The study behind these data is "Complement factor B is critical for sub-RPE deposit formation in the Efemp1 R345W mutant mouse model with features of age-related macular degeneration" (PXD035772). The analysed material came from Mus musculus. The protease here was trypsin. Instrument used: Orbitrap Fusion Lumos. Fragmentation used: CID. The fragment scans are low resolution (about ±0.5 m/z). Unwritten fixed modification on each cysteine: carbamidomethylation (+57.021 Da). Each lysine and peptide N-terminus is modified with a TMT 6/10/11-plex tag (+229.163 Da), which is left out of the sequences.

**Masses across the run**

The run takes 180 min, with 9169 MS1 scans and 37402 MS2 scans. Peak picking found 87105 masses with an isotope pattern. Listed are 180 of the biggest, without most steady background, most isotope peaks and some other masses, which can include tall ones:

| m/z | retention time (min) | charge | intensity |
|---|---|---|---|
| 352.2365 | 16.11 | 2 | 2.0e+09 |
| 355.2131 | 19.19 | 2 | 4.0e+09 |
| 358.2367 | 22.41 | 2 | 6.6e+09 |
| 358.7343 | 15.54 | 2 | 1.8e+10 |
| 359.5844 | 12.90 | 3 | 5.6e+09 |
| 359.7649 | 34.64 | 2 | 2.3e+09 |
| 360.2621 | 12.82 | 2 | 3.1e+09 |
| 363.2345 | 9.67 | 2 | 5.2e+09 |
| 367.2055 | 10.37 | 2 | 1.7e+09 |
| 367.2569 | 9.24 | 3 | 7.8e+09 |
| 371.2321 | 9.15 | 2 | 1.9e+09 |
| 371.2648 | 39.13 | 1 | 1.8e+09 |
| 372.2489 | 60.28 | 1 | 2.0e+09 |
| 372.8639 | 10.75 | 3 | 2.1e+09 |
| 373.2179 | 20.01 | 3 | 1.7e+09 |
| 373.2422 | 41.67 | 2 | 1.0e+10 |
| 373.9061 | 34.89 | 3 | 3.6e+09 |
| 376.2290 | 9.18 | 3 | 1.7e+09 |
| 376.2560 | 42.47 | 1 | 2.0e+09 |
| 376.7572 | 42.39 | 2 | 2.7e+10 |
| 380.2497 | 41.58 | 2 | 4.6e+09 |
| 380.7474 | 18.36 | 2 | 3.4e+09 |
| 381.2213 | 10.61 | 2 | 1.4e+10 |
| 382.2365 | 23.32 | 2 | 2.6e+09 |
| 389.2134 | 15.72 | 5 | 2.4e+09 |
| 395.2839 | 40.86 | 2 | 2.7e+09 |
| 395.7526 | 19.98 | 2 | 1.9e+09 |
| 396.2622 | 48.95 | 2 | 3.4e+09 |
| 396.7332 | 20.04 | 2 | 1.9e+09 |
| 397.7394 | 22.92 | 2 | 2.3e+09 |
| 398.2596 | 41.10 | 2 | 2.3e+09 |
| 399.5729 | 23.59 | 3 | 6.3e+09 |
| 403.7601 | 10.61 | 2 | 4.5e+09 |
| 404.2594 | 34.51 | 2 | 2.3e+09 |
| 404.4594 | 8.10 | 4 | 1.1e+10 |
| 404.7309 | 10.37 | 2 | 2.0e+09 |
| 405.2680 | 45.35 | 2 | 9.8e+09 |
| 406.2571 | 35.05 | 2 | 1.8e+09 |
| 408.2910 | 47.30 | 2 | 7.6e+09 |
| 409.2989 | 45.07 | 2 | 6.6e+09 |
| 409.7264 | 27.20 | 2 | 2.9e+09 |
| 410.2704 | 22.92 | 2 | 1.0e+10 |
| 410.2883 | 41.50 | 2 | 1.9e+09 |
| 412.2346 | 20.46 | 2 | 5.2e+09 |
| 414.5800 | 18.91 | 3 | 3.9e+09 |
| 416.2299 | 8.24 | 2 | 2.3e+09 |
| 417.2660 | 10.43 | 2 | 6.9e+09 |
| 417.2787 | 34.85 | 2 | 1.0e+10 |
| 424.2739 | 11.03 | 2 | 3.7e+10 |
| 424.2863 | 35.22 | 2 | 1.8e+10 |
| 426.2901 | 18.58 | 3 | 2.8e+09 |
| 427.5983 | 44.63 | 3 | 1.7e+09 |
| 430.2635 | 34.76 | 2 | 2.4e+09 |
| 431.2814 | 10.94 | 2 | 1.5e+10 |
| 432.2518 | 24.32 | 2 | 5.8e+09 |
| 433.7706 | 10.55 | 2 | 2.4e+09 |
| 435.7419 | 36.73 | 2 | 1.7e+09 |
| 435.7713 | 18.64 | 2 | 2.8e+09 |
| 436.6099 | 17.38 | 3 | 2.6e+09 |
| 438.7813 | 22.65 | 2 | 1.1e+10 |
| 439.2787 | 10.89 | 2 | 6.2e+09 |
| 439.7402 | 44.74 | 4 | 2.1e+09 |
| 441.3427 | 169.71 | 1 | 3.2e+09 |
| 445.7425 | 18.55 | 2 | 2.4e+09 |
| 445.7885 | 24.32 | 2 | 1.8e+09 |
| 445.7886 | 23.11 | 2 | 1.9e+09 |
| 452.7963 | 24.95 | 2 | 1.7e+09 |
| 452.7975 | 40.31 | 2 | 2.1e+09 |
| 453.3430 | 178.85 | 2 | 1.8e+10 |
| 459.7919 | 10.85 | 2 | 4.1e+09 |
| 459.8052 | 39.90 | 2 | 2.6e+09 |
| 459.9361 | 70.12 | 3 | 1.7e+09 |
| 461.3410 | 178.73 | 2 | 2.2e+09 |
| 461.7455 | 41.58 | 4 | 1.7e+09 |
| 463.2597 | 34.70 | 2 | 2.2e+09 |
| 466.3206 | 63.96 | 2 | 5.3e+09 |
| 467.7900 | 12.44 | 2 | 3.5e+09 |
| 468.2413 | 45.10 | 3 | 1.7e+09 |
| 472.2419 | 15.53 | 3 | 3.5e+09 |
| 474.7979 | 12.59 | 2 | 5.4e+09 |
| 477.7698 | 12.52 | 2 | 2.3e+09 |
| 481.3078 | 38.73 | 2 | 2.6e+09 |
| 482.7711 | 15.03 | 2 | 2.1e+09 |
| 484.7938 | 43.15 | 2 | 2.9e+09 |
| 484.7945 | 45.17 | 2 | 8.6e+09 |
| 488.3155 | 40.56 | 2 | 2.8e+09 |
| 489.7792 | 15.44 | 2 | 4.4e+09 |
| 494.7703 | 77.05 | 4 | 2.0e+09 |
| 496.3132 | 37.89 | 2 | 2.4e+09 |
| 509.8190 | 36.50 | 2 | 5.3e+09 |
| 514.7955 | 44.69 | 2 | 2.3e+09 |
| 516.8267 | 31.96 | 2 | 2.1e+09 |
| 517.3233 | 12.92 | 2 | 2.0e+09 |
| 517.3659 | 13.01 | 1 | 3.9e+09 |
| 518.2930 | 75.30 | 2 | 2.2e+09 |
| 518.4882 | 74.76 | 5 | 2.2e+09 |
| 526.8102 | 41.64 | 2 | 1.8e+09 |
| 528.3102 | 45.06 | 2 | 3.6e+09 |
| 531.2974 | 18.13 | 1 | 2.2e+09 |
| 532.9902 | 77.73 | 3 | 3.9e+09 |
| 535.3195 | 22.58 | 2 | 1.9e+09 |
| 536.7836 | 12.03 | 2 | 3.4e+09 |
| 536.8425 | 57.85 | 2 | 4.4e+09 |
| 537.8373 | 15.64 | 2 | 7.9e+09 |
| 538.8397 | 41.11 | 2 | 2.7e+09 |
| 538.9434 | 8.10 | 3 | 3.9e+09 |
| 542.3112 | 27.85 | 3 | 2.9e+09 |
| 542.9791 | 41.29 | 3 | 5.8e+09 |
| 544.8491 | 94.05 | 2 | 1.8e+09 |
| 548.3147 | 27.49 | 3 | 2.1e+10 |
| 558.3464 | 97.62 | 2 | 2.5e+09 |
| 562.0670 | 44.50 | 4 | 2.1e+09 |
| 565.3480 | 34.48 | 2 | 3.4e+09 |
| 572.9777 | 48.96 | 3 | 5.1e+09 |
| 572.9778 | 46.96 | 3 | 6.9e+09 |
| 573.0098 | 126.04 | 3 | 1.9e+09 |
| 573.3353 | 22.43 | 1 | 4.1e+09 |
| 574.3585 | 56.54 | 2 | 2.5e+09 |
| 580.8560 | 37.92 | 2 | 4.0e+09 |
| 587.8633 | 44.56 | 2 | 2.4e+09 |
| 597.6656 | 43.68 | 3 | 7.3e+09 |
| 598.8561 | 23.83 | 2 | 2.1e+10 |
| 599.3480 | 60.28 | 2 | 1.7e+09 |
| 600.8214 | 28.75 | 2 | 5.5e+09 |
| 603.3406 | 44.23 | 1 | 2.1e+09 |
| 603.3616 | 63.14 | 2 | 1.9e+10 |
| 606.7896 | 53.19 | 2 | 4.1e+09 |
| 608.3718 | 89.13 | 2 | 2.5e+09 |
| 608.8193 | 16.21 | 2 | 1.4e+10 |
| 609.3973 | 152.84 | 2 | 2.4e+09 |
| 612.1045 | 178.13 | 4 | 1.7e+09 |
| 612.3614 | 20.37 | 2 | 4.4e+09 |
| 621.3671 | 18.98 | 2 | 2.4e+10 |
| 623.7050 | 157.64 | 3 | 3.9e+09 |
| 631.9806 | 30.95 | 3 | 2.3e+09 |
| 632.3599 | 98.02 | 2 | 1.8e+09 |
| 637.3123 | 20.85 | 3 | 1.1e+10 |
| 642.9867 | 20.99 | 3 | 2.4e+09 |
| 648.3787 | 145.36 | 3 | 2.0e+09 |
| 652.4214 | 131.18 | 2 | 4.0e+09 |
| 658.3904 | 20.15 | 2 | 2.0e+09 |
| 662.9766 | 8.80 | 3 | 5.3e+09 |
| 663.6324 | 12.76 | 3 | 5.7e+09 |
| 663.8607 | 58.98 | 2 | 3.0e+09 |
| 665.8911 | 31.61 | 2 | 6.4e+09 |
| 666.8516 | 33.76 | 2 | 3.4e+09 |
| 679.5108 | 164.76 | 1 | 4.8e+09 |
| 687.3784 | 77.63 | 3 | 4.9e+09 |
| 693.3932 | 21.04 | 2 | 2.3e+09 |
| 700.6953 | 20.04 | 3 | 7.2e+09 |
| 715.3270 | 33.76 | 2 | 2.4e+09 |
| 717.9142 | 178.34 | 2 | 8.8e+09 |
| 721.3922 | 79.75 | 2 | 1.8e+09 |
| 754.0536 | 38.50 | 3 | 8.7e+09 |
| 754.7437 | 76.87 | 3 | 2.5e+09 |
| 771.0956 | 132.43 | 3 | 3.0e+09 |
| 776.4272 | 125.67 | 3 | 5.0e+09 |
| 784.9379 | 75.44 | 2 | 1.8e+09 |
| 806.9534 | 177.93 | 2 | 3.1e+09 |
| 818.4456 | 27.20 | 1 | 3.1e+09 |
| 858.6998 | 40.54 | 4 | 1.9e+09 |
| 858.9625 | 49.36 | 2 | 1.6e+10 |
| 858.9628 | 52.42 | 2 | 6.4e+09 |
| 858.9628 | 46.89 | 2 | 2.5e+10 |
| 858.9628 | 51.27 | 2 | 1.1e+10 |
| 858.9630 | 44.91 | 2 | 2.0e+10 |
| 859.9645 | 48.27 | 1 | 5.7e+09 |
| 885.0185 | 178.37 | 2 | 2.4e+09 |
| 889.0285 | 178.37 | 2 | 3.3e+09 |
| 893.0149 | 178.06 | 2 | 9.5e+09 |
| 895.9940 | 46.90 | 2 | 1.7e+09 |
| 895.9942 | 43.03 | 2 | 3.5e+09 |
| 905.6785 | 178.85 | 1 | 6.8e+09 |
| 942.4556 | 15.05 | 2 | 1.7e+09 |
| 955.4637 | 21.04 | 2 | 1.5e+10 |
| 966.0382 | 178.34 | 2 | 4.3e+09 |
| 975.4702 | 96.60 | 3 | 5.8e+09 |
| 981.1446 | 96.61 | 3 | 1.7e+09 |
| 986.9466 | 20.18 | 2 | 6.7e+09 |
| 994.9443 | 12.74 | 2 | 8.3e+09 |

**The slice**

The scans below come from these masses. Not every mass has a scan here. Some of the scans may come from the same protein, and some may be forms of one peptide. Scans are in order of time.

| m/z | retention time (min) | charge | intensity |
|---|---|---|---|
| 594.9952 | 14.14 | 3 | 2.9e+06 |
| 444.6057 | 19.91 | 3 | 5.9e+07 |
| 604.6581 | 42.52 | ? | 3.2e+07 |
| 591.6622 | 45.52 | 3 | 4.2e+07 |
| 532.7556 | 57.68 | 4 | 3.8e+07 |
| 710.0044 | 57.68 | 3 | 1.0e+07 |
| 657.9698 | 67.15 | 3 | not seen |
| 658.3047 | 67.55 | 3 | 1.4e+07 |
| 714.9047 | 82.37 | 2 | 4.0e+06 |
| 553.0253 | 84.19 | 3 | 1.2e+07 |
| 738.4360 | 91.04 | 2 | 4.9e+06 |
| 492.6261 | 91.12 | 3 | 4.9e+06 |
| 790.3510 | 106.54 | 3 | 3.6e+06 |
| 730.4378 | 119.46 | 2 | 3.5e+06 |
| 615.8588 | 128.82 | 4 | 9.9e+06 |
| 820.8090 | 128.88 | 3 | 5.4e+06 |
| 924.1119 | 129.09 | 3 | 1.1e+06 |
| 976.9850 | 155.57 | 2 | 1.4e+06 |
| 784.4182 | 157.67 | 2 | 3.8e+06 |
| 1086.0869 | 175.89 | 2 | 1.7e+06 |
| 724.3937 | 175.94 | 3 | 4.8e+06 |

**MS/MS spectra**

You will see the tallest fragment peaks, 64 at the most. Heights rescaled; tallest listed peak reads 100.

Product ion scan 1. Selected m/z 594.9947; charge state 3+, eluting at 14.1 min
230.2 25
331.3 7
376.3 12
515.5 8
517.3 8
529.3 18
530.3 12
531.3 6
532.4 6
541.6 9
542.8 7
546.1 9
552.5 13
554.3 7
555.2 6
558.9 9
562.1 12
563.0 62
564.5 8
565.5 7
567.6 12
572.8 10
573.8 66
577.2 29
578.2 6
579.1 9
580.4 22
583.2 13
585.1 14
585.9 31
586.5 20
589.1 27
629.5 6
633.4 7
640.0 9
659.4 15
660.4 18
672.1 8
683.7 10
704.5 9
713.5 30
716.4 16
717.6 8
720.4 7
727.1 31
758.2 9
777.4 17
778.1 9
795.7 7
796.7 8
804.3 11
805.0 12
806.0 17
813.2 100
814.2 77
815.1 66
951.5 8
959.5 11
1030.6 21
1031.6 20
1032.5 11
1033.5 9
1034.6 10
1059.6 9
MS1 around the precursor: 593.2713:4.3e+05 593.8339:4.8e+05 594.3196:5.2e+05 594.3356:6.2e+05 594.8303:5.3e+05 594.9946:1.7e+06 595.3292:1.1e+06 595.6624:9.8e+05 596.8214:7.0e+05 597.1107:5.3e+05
Candidate: TSSGASSSGVSNRK
Reliability: almost certain, 99%
From: Histone-lysine N-methyltransferase 2A (Kmt2a, P55200)
Peaks accounted for:
ion	m/z
y1	376.3
y11++	640.0
y12++	683.7
y13++	727.1
b1	331.3
b4	562.1
b5	633.4
b6	720.4
b9	951.5
b13++	704.5
y3-NH3	629.5
y4-NH3	716.4
precursor-H2O+++	589.1
y4-NH3 isotope	717.6

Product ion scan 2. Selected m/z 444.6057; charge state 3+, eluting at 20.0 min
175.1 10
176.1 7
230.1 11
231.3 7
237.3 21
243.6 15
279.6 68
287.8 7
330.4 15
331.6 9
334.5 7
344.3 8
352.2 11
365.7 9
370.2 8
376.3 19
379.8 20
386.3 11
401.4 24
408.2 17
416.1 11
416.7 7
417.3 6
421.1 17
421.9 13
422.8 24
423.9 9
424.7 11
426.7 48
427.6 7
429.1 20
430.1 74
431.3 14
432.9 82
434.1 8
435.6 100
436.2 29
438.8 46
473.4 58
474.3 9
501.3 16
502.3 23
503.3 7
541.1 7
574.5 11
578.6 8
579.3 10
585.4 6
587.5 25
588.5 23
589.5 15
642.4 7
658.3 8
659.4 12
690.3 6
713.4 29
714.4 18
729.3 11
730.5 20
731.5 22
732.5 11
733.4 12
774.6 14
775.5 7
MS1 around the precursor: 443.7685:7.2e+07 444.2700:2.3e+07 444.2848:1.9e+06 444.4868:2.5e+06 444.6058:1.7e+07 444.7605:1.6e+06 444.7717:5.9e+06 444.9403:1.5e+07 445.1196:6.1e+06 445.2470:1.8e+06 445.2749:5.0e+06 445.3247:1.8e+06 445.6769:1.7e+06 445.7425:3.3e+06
Candidate: RGDTVTPK
Reliability: almost certain, 99%
From: Sushi, nidogen and EGF-like domain-containing protein 1 (Sned1, Q70E20)
Peaks accounted for:
ion	m/z
y1	376.3
y2	473.4
y3	574.5
y3++	287.8
y5	774.6
b1	386.3
b3++	279.6
b4	659.4
b4++	330.4
b5++	379.8
b6++	430.1
b4-NH3	642.4
precursor-H2O+++	438.8
y2 isotope	474.3
y5 isotope	775.5

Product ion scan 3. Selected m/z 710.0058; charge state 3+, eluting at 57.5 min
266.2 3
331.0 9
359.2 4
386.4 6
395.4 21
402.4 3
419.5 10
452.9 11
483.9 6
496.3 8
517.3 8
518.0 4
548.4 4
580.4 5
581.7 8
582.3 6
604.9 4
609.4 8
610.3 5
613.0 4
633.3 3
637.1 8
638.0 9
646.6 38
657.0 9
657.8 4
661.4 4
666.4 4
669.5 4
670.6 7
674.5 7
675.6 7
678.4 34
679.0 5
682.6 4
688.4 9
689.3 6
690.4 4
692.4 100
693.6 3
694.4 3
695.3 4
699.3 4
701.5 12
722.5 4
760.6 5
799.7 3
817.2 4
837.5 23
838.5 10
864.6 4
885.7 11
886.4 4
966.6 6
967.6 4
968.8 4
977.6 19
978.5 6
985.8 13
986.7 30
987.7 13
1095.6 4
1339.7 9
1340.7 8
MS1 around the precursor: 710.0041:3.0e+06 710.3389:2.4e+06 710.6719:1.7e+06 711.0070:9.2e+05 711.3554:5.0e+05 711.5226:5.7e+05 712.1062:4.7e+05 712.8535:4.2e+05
Candidate: EHLLDEEEDEEEARR
Reliability: almost certain, 99%
From: WD repeat-containing protein 7 (Wdr7, Q920I9)
Peaks accounted for:
ion	m/z
y3	402.4
y4++	266.2
y5++	331.0
y6++	395.4
y7++	452.9
y8++	517.3
y9++	581.7
y10++	646.6
y14++	885.7
b1	359.2
b2	496.3
b3	609.4
b4	722.5
b5	837.5
b5++	419.5
b6	966.6
b6++	483.9
b7	1095.6
b7++	548.4
b8++	613.0
b9	1339.7
b9++	670.6
b14++	977.6
y7-H2O	886.4
b5 isotope	838.5
b6 isotope	967.6
b9 isotope	1340.7

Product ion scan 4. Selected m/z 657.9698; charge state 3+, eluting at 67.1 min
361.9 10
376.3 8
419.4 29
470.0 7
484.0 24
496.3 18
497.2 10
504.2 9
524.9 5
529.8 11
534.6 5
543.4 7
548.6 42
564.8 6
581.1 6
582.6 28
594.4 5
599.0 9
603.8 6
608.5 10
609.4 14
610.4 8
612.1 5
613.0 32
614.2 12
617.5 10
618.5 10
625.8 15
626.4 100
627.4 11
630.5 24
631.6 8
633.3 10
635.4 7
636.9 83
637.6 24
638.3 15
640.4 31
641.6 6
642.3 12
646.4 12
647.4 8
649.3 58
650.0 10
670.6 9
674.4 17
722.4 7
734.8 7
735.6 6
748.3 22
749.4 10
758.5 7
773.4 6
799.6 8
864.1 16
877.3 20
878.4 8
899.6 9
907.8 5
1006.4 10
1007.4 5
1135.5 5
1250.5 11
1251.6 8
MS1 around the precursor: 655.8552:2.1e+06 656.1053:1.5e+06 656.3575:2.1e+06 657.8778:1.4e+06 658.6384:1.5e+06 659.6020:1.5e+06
Against scan 3, this peptide measures about 156.11 Da lighter. The peaks in common include that scan's b2, b3, b4, b5++, b6++, b7++, b8++ and b9++. Shifted by that mass, divided by the ion's charge: that scan's b14++ to 899.6 (b13++ here).
Candidate: EHLLDEEEDEEEAR
Reliability: almost certain, 99%
From: WD repeat-containing protein 7 (Wdr7, Q920I9)
Peaks accounted for:
ion	m/z
y4	504.2
y5	633.3
y6	748.3
y7	877.3
y8	1006.4
y9	1135.5
y10	1250.5
y10++	625.8
b2	496.3
b3	609.4
b4	722.4
b4++	361.9
b5++	419.4
b6++	484.0
b7++	548.6
b8++	613.0
b9++	670.6
b10++	734.8
b11++	799.6
b12++	864.1
b13++	899.6
b8-H2O++	603.8
b3 isotope	610.4
y6 isotope	749.4
y7 isotope	878.4
y8 isotope	1007.4
y10 isotope	1251.6

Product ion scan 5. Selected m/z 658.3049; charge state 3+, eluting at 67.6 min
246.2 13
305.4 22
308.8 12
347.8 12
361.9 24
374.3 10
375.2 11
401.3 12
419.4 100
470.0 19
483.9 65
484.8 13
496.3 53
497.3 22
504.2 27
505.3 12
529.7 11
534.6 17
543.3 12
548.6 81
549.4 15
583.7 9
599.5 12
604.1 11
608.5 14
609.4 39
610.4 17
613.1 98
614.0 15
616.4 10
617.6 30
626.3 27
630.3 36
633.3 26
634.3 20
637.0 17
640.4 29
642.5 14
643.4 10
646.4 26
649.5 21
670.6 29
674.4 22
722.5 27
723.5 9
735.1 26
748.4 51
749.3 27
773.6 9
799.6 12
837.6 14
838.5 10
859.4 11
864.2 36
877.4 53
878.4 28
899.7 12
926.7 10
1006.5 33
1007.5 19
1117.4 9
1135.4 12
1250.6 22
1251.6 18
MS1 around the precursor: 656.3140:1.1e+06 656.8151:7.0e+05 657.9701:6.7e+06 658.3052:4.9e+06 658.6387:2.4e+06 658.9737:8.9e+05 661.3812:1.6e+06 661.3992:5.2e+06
Candidate: EHLLDEEEDEEEAR picked at isotope +1
Reliability: almost certain, 99%
From: WD repeat-containing protein 7 (Wdr7, Q920I9)
Peaks accounted for:
ion	m/z
y2	246.2
y3	375.2
y4	504.2
y5	633.3
y6	748.4
y7	877.4
y8	1006.5
y9	1135.4
y10	1250.6
b2	496.3
b3	609.4
b3++	305.4
b4	722.5
b4++	361.9
b5	837.6
b5++	419.4
b6++	483.9
b7++	548.6
b8++	613.1
b9++	670.6
b10++	735.1
b11++	799.6
b12++	864.2
b13++	899.7
y7-H2O	859.4
y9-H2O	1117.4
b8-H2O++	604.1
b2 isotope	497.3
y4 isotope	505.3
b3 isotope	610.4
b4 isotope	723.5
y6 isotope	749.3
b5 isotope	838.5
y7 isotope	878.4
y8 isotope	1007.5
y10 isotope	1251.6

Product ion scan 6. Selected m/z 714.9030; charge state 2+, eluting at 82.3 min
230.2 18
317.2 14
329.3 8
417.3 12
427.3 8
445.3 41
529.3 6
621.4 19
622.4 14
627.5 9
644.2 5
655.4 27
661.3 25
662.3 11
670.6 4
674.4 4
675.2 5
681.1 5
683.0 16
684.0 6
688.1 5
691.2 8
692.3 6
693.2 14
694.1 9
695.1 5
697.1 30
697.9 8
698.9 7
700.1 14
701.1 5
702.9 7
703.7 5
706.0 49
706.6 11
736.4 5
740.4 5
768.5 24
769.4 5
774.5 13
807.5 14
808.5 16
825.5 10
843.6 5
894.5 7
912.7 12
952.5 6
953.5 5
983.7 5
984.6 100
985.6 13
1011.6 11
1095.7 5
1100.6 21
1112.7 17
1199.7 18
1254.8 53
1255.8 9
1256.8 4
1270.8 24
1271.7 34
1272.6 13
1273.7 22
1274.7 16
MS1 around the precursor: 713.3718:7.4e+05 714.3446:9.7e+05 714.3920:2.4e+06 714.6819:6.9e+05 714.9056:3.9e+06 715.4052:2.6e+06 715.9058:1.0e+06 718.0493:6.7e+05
Candidate: SQPLLGSVQDR
Reliability: almost certain, 99%
From: Disintegrin and metalloproteinase domain-containing protein 15 (Adam15, O88839)
Peaks accounted for:
ion	m/z
y6	661.3
y7	774.5
y9	984.6
y10	1112.7
b1	317.2
b2	445.3
b4	655.4
b5	768.5
b6	825.5
b7	912.7
b8	1011.6
b10	1254.8
y10-NH3	1095.7
b2-H2O	427.3
b6-H2O	807.5
b6-NH3	808.5
b7-H2O	894.5
a2	417.3
a4	627.5
a5	740.4
a8	983.7
precursor-H2O++	706.0
y6 isotope	662.3
b5 isotope	769.4
y9 isotope	985.6
b10 isotope	1255.8

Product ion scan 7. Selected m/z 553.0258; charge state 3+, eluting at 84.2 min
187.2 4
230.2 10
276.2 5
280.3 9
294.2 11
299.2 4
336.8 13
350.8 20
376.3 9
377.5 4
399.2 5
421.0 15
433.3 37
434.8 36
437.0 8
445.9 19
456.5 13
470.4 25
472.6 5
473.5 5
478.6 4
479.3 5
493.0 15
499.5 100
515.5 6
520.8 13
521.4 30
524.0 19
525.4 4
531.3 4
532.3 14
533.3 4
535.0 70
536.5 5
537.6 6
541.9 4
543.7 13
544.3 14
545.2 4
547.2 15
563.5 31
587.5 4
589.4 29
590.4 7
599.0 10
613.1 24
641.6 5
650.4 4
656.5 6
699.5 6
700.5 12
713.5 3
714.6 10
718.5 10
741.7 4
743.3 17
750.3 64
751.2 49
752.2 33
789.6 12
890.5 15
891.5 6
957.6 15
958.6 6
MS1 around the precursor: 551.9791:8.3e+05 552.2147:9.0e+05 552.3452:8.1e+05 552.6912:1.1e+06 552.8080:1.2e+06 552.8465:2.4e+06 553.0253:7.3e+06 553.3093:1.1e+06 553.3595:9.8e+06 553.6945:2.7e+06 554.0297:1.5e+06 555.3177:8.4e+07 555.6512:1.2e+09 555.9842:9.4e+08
Candidate: KLPAAEGVGK
Reliability: almost certain, 99%
From: WD repeat-containing protein 7 (Wdr7, Q920I9)
Peaks accounted for:
ion	m/z
y1	376.3
y2	433.3
y3	532.3
y4	589.4
y5	718.5
y6	789.6
y8	957.6
y8++	479.3
b1	587.5
b1++	294.2
b2	700.5
b4++	434.8
b6++	535.0
b7++	563.5
b8++	613.1
b9++	641.6
b2++ or y5-H2O++	350.8
b5++ or y8-H2O++	470.4
precursor-H2O+++	547.2
y3 isotope	533.3
y4 isotope	590.4
y8 isotope	958.6

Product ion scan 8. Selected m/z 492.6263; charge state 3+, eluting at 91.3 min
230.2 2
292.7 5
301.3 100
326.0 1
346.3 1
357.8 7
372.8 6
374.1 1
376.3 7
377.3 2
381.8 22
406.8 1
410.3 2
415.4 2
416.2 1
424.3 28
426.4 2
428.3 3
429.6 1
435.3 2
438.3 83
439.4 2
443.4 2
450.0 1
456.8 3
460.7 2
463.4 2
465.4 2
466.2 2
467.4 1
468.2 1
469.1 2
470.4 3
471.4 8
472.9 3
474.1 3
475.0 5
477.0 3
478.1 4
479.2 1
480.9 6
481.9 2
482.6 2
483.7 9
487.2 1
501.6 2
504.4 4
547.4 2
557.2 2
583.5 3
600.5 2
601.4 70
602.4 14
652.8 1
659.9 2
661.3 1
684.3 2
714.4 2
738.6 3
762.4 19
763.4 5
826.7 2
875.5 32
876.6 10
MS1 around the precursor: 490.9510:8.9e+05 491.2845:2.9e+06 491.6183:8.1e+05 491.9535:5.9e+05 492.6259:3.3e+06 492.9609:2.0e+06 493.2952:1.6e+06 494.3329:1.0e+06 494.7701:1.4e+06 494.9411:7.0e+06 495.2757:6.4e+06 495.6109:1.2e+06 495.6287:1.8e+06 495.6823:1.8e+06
Candidate: LGM[+15.9949]SQIPQK
Reliability: almost certain, 98%
From: Utrophin (Utrn, E9Q6R7)
Peaks accounted for:
ion	m/z
y1	376.3
y2	504.4
y3	601.4
y3++	301.3
y4++	357.8
b5	762.4
b5++	381.8
b6	875.5
b6++	438.3
y3-H2O	583.5
b5-H2O++	372.8
y1 isotope	377.3
y3 isotope	602.4
b5 isotope	763.4
b6 isotope	876.6

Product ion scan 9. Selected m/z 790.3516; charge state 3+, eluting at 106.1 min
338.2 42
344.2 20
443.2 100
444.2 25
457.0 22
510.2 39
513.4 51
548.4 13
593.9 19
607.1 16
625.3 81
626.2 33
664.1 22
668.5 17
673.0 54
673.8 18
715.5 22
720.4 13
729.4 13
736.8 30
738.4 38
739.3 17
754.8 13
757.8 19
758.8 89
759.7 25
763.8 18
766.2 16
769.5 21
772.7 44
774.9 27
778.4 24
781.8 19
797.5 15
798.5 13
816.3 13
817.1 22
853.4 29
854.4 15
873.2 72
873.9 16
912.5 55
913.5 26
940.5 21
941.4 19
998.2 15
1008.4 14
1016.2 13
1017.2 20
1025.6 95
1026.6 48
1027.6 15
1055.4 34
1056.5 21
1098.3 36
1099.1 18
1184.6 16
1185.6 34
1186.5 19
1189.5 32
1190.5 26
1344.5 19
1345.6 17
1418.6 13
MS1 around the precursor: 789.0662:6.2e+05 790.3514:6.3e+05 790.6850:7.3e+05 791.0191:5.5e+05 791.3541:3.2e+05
Candidate: NVPQEDICEDSDIDGDYR
Reliability: almost certain, 99%
From: Importin subunit alpha-3 (Kpna4, O35343)
Peaks accounted for:
ion	m/z
y2	338.2
y4	510.2
y5	625.3
y6	738.4
y7	853.4
y8	940.5
y9	1055.4
y11	1344.5
y11++	673.0
y12++	729.4
b1	344.2
b2	443.2
b4	668.5
b5	797.5
b6	912.5
b7	1025.6
b8	1185.6
b10++	715.5
b11++	758.8
b12++	816.3
b13++	873.2
b17++	1098.3
a5	769.5
y6-H2O or y12-H2O++	720.4
b2 isotope	444.2
y5 isotope	626.2
y6 isotope	739.3
y7 isotope	854.4
b6 isotope	913.5
b7 isotope	1026.6
y9 isotope	1056.5
b8 isotope	1186.5
y11 isotope	1345.6

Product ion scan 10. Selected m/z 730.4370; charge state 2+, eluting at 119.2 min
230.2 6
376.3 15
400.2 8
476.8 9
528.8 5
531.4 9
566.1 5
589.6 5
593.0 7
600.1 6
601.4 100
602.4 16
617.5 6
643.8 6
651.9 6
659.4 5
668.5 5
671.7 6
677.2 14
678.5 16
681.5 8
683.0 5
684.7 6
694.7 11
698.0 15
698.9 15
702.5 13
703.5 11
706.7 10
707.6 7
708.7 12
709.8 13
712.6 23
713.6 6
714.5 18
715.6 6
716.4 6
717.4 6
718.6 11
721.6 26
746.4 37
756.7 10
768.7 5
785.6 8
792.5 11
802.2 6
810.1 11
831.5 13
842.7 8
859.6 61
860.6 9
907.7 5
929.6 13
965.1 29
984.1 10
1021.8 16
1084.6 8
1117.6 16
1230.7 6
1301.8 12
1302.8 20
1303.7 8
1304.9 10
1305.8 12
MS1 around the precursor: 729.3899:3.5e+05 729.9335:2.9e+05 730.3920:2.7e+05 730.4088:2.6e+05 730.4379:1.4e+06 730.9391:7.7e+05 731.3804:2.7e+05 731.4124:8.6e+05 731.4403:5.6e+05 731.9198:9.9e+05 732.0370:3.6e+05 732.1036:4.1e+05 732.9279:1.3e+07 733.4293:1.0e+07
Relative to scan 8, the neutral mass is about 16.00 Da lighter. Recurring here: scan 8's y1 and y3. Moved by the same mass: that scan's b5 to 746.4, b6 to 859.6.
Candidate: LGMSQIPQK
Reliability: almost certain, 99%
From: Utrophin (Utrn, E9Q6R7)
Peaks accounted for:
ion	m/z
y1	376.3
y3	601.4
y4	714.5
y6	929.6
y8	1117.6
b2	400.2
b3	531.4
b5	746.4
b6	859.6
b8	1084.6
a6	831.5
precursor-H2O++	721.6
y3 isotope	602.4
y4 isotope	715.6
b6 isotope	860.6

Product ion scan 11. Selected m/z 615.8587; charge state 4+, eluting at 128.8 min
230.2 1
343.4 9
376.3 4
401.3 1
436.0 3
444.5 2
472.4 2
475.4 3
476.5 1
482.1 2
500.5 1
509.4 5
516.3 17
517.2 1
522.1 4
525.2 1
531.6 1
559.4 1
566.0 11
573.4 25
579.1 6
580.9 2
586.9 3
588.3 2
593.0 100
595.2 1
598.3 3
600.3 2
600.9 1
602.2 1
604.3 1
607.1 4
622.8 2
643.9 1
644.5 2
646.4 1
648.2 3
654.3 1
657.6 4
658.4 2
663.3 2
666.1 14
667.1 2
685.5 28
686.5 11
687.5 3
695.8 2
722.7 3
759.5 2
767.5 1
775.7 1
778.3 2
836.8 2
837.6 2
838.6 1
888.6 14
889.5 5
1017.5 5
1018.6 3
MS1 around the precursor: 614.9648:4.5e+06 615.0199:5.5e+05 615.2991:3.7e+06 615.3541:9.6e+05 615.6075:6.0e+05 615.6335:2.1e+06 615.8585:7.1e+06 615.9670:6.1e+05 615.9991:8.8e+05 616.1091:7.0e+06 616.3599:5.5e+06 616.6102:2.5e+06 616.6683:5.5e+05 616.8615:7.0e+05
Candidate: VAEETEEISSNKPLVK
Reliability: almost certain, 99%
From: Craniofacial development protein 1 (Cfdp1, O88271)
Peaks accounted for:
ion	m/z
y1	376.3
y2	475.4
y4	685.5
y4++	343.4
y5++	522.1
y6++	579.1
y8++	666.1
y9++	722.7
b7	1017.5
b8++	566.0
b12++	888.6
b12+++	593.0
y4 isotope	686.5
b7 isotope	1018.6

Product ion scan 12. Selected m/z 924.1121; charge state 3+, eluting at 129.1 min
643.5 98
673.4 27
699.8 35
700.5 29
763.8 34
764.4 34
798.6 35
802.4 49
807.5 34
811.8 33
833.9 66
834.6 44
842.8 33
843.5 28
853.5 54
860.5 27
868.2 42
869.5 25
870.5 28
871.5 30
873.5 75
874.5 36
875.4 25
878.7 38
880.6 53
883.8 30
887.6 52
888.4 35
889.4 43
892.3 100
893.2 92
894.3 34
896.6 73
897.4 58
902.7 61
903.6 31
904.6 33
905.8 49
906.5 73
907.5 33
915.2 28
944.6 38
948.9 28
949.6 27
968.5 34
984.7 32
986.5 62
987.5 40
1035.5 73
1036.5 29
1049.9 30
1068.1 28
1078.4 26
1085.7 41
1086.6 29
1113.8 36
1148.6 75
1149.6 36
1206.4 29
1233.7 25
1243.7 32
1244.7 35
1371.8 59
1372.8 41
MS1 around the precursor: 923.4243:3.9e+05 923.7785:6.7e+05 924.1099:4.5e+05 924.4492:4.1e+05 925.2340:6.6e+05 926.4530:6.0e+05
Candidate: ECEEEEIHIQSAVLAEEGQSPR picked at isotope +1
Reliability: almost certain, 99%
From: Utrophin (Utrn, E9Q6R7)
Peaks accounted for:
ion	m/z
y6	673.4
y7	802.4
y8	873.5
y9	986.5
y10	1085.7
y12	1243.7
y13	1371.8
y15++	811.8
y16++	868.2
b5	906.5
b6	1035.5
b7	1148.6
b8++	643.5
b11++	807.5
b14++	948.9
b15++	984.7
b17++	1113.8
y21++ or b19++	1206.4
y8 isotope	874.5
b5 isotope	907.5
y9 isotope	987.5
b6 isotope	1036.5
y10 isotope	1086.6
b7 isotope	1149.6
y13 isotope	1372.8

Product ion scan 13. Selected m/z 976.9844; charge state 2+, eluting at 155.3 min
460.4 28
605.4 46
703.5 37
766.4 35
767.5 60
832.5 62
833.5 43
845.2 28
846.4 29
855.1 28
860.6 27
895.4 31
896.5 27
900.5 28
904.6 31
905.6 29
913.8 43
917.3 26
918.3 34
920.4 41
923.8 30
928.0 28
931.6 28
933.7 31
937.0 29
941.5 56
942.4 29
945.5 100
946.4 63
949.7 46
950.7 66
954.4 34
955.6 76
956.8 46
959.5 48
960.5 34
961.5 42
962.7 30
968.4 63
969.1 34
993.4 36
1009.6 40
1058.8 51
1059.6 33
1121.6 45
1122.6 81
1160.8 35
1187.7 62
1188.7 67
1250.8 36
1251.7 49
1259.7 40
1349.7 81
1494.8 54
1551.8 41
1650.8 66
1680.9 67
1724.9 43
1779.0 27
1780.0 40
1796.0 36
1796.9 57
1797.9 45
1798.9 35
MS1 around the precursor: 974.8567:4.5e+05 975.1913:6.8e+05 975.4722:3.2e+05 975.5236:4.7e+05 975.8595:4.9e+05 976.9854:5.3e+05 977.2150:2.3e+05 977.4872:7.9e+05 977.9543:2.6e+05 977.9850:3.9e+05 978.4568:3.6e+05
Candidate: TENEELLEAYEEVR
Reliability: almost certain, 99%
From: Thyroid hormone receptor interactor 11 (Trip11, B2RY51)
Peaks accounted for:
ion	m/z
y6	766.4
y7	895.4
y9	1121.6
y10	1250.8
b2	460.4
b4	703.5
b5	832.5
b6	945.5
b8	1187.7
b13	1779.0
precursor-H2O++	968.4
b6 isotope	946.4

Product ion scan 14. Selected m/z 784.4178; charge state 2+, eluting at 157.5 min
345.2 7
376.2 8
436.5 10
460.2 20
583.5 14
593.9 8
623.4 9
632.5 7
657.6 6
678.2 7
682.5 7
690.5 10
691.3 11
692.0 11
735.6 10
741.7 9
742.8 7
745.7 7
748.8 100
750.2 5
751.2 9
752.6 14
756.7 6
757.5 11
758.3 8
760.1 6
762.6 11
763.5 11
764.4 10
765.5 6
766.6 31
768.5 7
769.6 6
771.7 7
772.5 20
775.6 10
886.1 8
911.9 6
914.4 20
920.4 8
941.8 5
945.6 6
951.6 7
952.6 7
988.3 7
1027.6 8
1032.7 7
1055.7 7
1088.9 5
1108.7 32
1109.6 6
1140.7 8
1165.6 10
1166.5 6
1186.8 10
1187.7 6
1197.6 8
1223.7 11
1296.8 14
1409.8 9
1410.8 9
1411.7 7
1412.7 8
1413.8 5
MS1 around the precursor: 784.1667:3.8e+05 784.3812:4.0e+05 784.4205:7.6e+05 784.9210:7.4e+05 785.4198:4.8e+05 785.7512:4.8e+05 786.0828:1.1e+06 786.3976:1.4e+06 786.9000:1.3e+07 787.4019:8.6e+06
Candidate: DDYYQILGVPR
Reliability: almost certain, 99%
From: DnaJ homolog subfamily A member 3, mitochondrial (Dnaja3, Q99M87)
Peaks accounted for:
ion	m/z
y8	945.6
y9	1108.7
y10	1223.7
b1	345.2
b2	460.2
b3	623.4
b5	914.4
b6	1027.6
b7	1140.7
b8	1197.6
b9	1296.8
b4-H2O	768.5
precursor-H2O++	775.6
y9 isotope	1109.6

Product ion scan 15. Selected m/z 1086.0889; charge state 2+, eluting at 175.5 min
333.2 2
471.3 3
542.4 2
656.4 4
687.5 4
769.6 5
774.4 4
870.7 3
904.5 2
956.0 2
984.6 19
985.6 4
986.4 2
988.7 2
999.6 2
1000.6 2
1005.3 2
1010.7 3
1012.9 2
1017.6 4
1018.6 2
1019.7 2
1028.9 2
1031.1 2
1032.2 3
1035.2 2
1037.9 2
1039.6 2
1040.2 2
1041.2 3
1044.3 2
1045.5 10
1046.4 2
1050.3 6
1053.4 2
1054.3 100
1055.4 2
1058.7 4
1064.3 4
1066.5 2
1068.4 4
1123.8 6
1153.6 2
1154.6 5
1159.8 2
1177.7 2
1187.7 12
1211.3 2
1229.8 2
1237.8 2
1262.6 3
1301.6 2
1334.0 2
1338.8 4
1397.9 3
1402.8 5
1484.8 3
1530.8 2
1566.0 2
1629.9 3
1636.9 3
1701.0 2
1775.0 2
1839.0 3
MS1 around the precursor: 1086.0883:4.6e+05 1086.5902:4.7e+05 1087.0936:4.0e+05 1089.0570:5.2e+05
Candidate: QLANITM[+15.9949]GLPLSPAADSAR
Reliability: almost certain, 99%
From: WD repeat-containing protein 7 (Wdr7, Q920I9)
Peaks accounted for:
ion	m/z
y3	333.2
y7	687.5
y8	774.4
y10	984.6
y12	1154.6
y14	1402.8
y16	1629.9
y17	1701.0
b2	471.3
b3	542.4
b4	656.4
b5	769.6
b6	870.7
b7	1017.6
b9	1187.7
b11	1397.9
b12	1484.8
b16	1839.0
b7-H2O	999.6
a9	1159.8
y10 isotope	985.6
b7 isotope	1018.6

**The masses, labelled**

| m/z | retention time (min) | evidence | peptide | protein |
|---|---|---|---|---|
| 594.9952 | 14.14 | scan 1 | TSSGASSSGVSNRK | Kmt2a |
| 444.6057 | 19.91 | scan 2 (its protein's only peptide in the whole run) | RGDTVTPK | Sned1 (rests on one peptide) |
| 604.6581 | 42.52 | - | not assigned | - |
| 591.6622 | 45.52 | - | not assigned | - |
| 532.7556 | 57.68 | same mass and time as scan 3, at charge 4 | EHLLDEEEDEEEARR | Wdr7 |
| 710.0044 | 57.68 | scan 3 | EHLLDEEEDEEEARR | Wdr7 |
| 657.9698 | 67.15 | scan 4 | EHLLDEEEDEEEAR | Wdr7 |
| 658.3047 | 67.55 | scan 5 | EHLLDEEEDEEEAR picked at isotope +1 | Wdr7 |
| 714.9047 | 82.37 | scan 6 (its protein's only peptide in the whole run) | SQPLLGSVQDR | Adam15 (rests on one peptide) |
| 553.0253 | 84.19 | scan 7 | KLPAAEGVGK | Wdr7 |
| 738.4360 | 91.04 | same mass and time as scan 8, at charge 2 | LGM[+15.9949]SQIPQK | Utrn |
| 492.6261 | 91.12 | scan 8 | LGM[+15.9949]SQIPQK | Utrn |
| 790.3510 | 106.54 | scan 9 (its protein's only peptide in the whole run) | NVPQEDICEDSDIDGDYR | Kpna4 (rests on one peptide) |
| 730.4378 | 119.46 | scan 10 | LGMSQIPQK | Utrn |
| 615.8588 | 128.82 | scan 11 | VAEETEEISSNKPLVK | Cfdp1 |
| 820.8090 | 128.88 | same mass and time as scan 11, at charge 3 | VAEETEEISSNKPLVK | Cfdp1 |
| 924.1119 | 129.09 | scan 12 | ECEEEEIHIQSAVLAEEGQSPR picked at isotope +1 | Utrn |
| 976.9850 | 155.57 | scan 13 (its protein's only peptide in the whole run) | TENEELLEAYEEVR | Trip11 (rests on one peptide) |
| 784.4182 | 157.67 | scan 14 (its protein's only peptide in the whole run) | DDYYQILGVPR | Dnaja3 (rests on one peptide) |
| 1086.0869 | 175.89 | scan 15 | QLANITM[+15.9949]GLPLSPAADSAR | Wdr7 |
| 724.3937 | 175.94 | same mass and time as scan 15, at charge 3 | QLANITM[+15.9949]GLPLSPAADSAR | Wdr7 |

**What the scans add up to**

- Scans 3, 4, 5, 7 and 15: 4 peptides of WD repeat-containing protein 7 (Wdr7, Q920I9). These scans cover residues 756-770, 868-877 and 1234-1252 of its 1489 residues.
- Scans 8, 10 and 12: 2 peptides of Utrophin (Utrn, E9Q6R7). These scans cover residues 276-297 and 642-650 of its 3430 residues.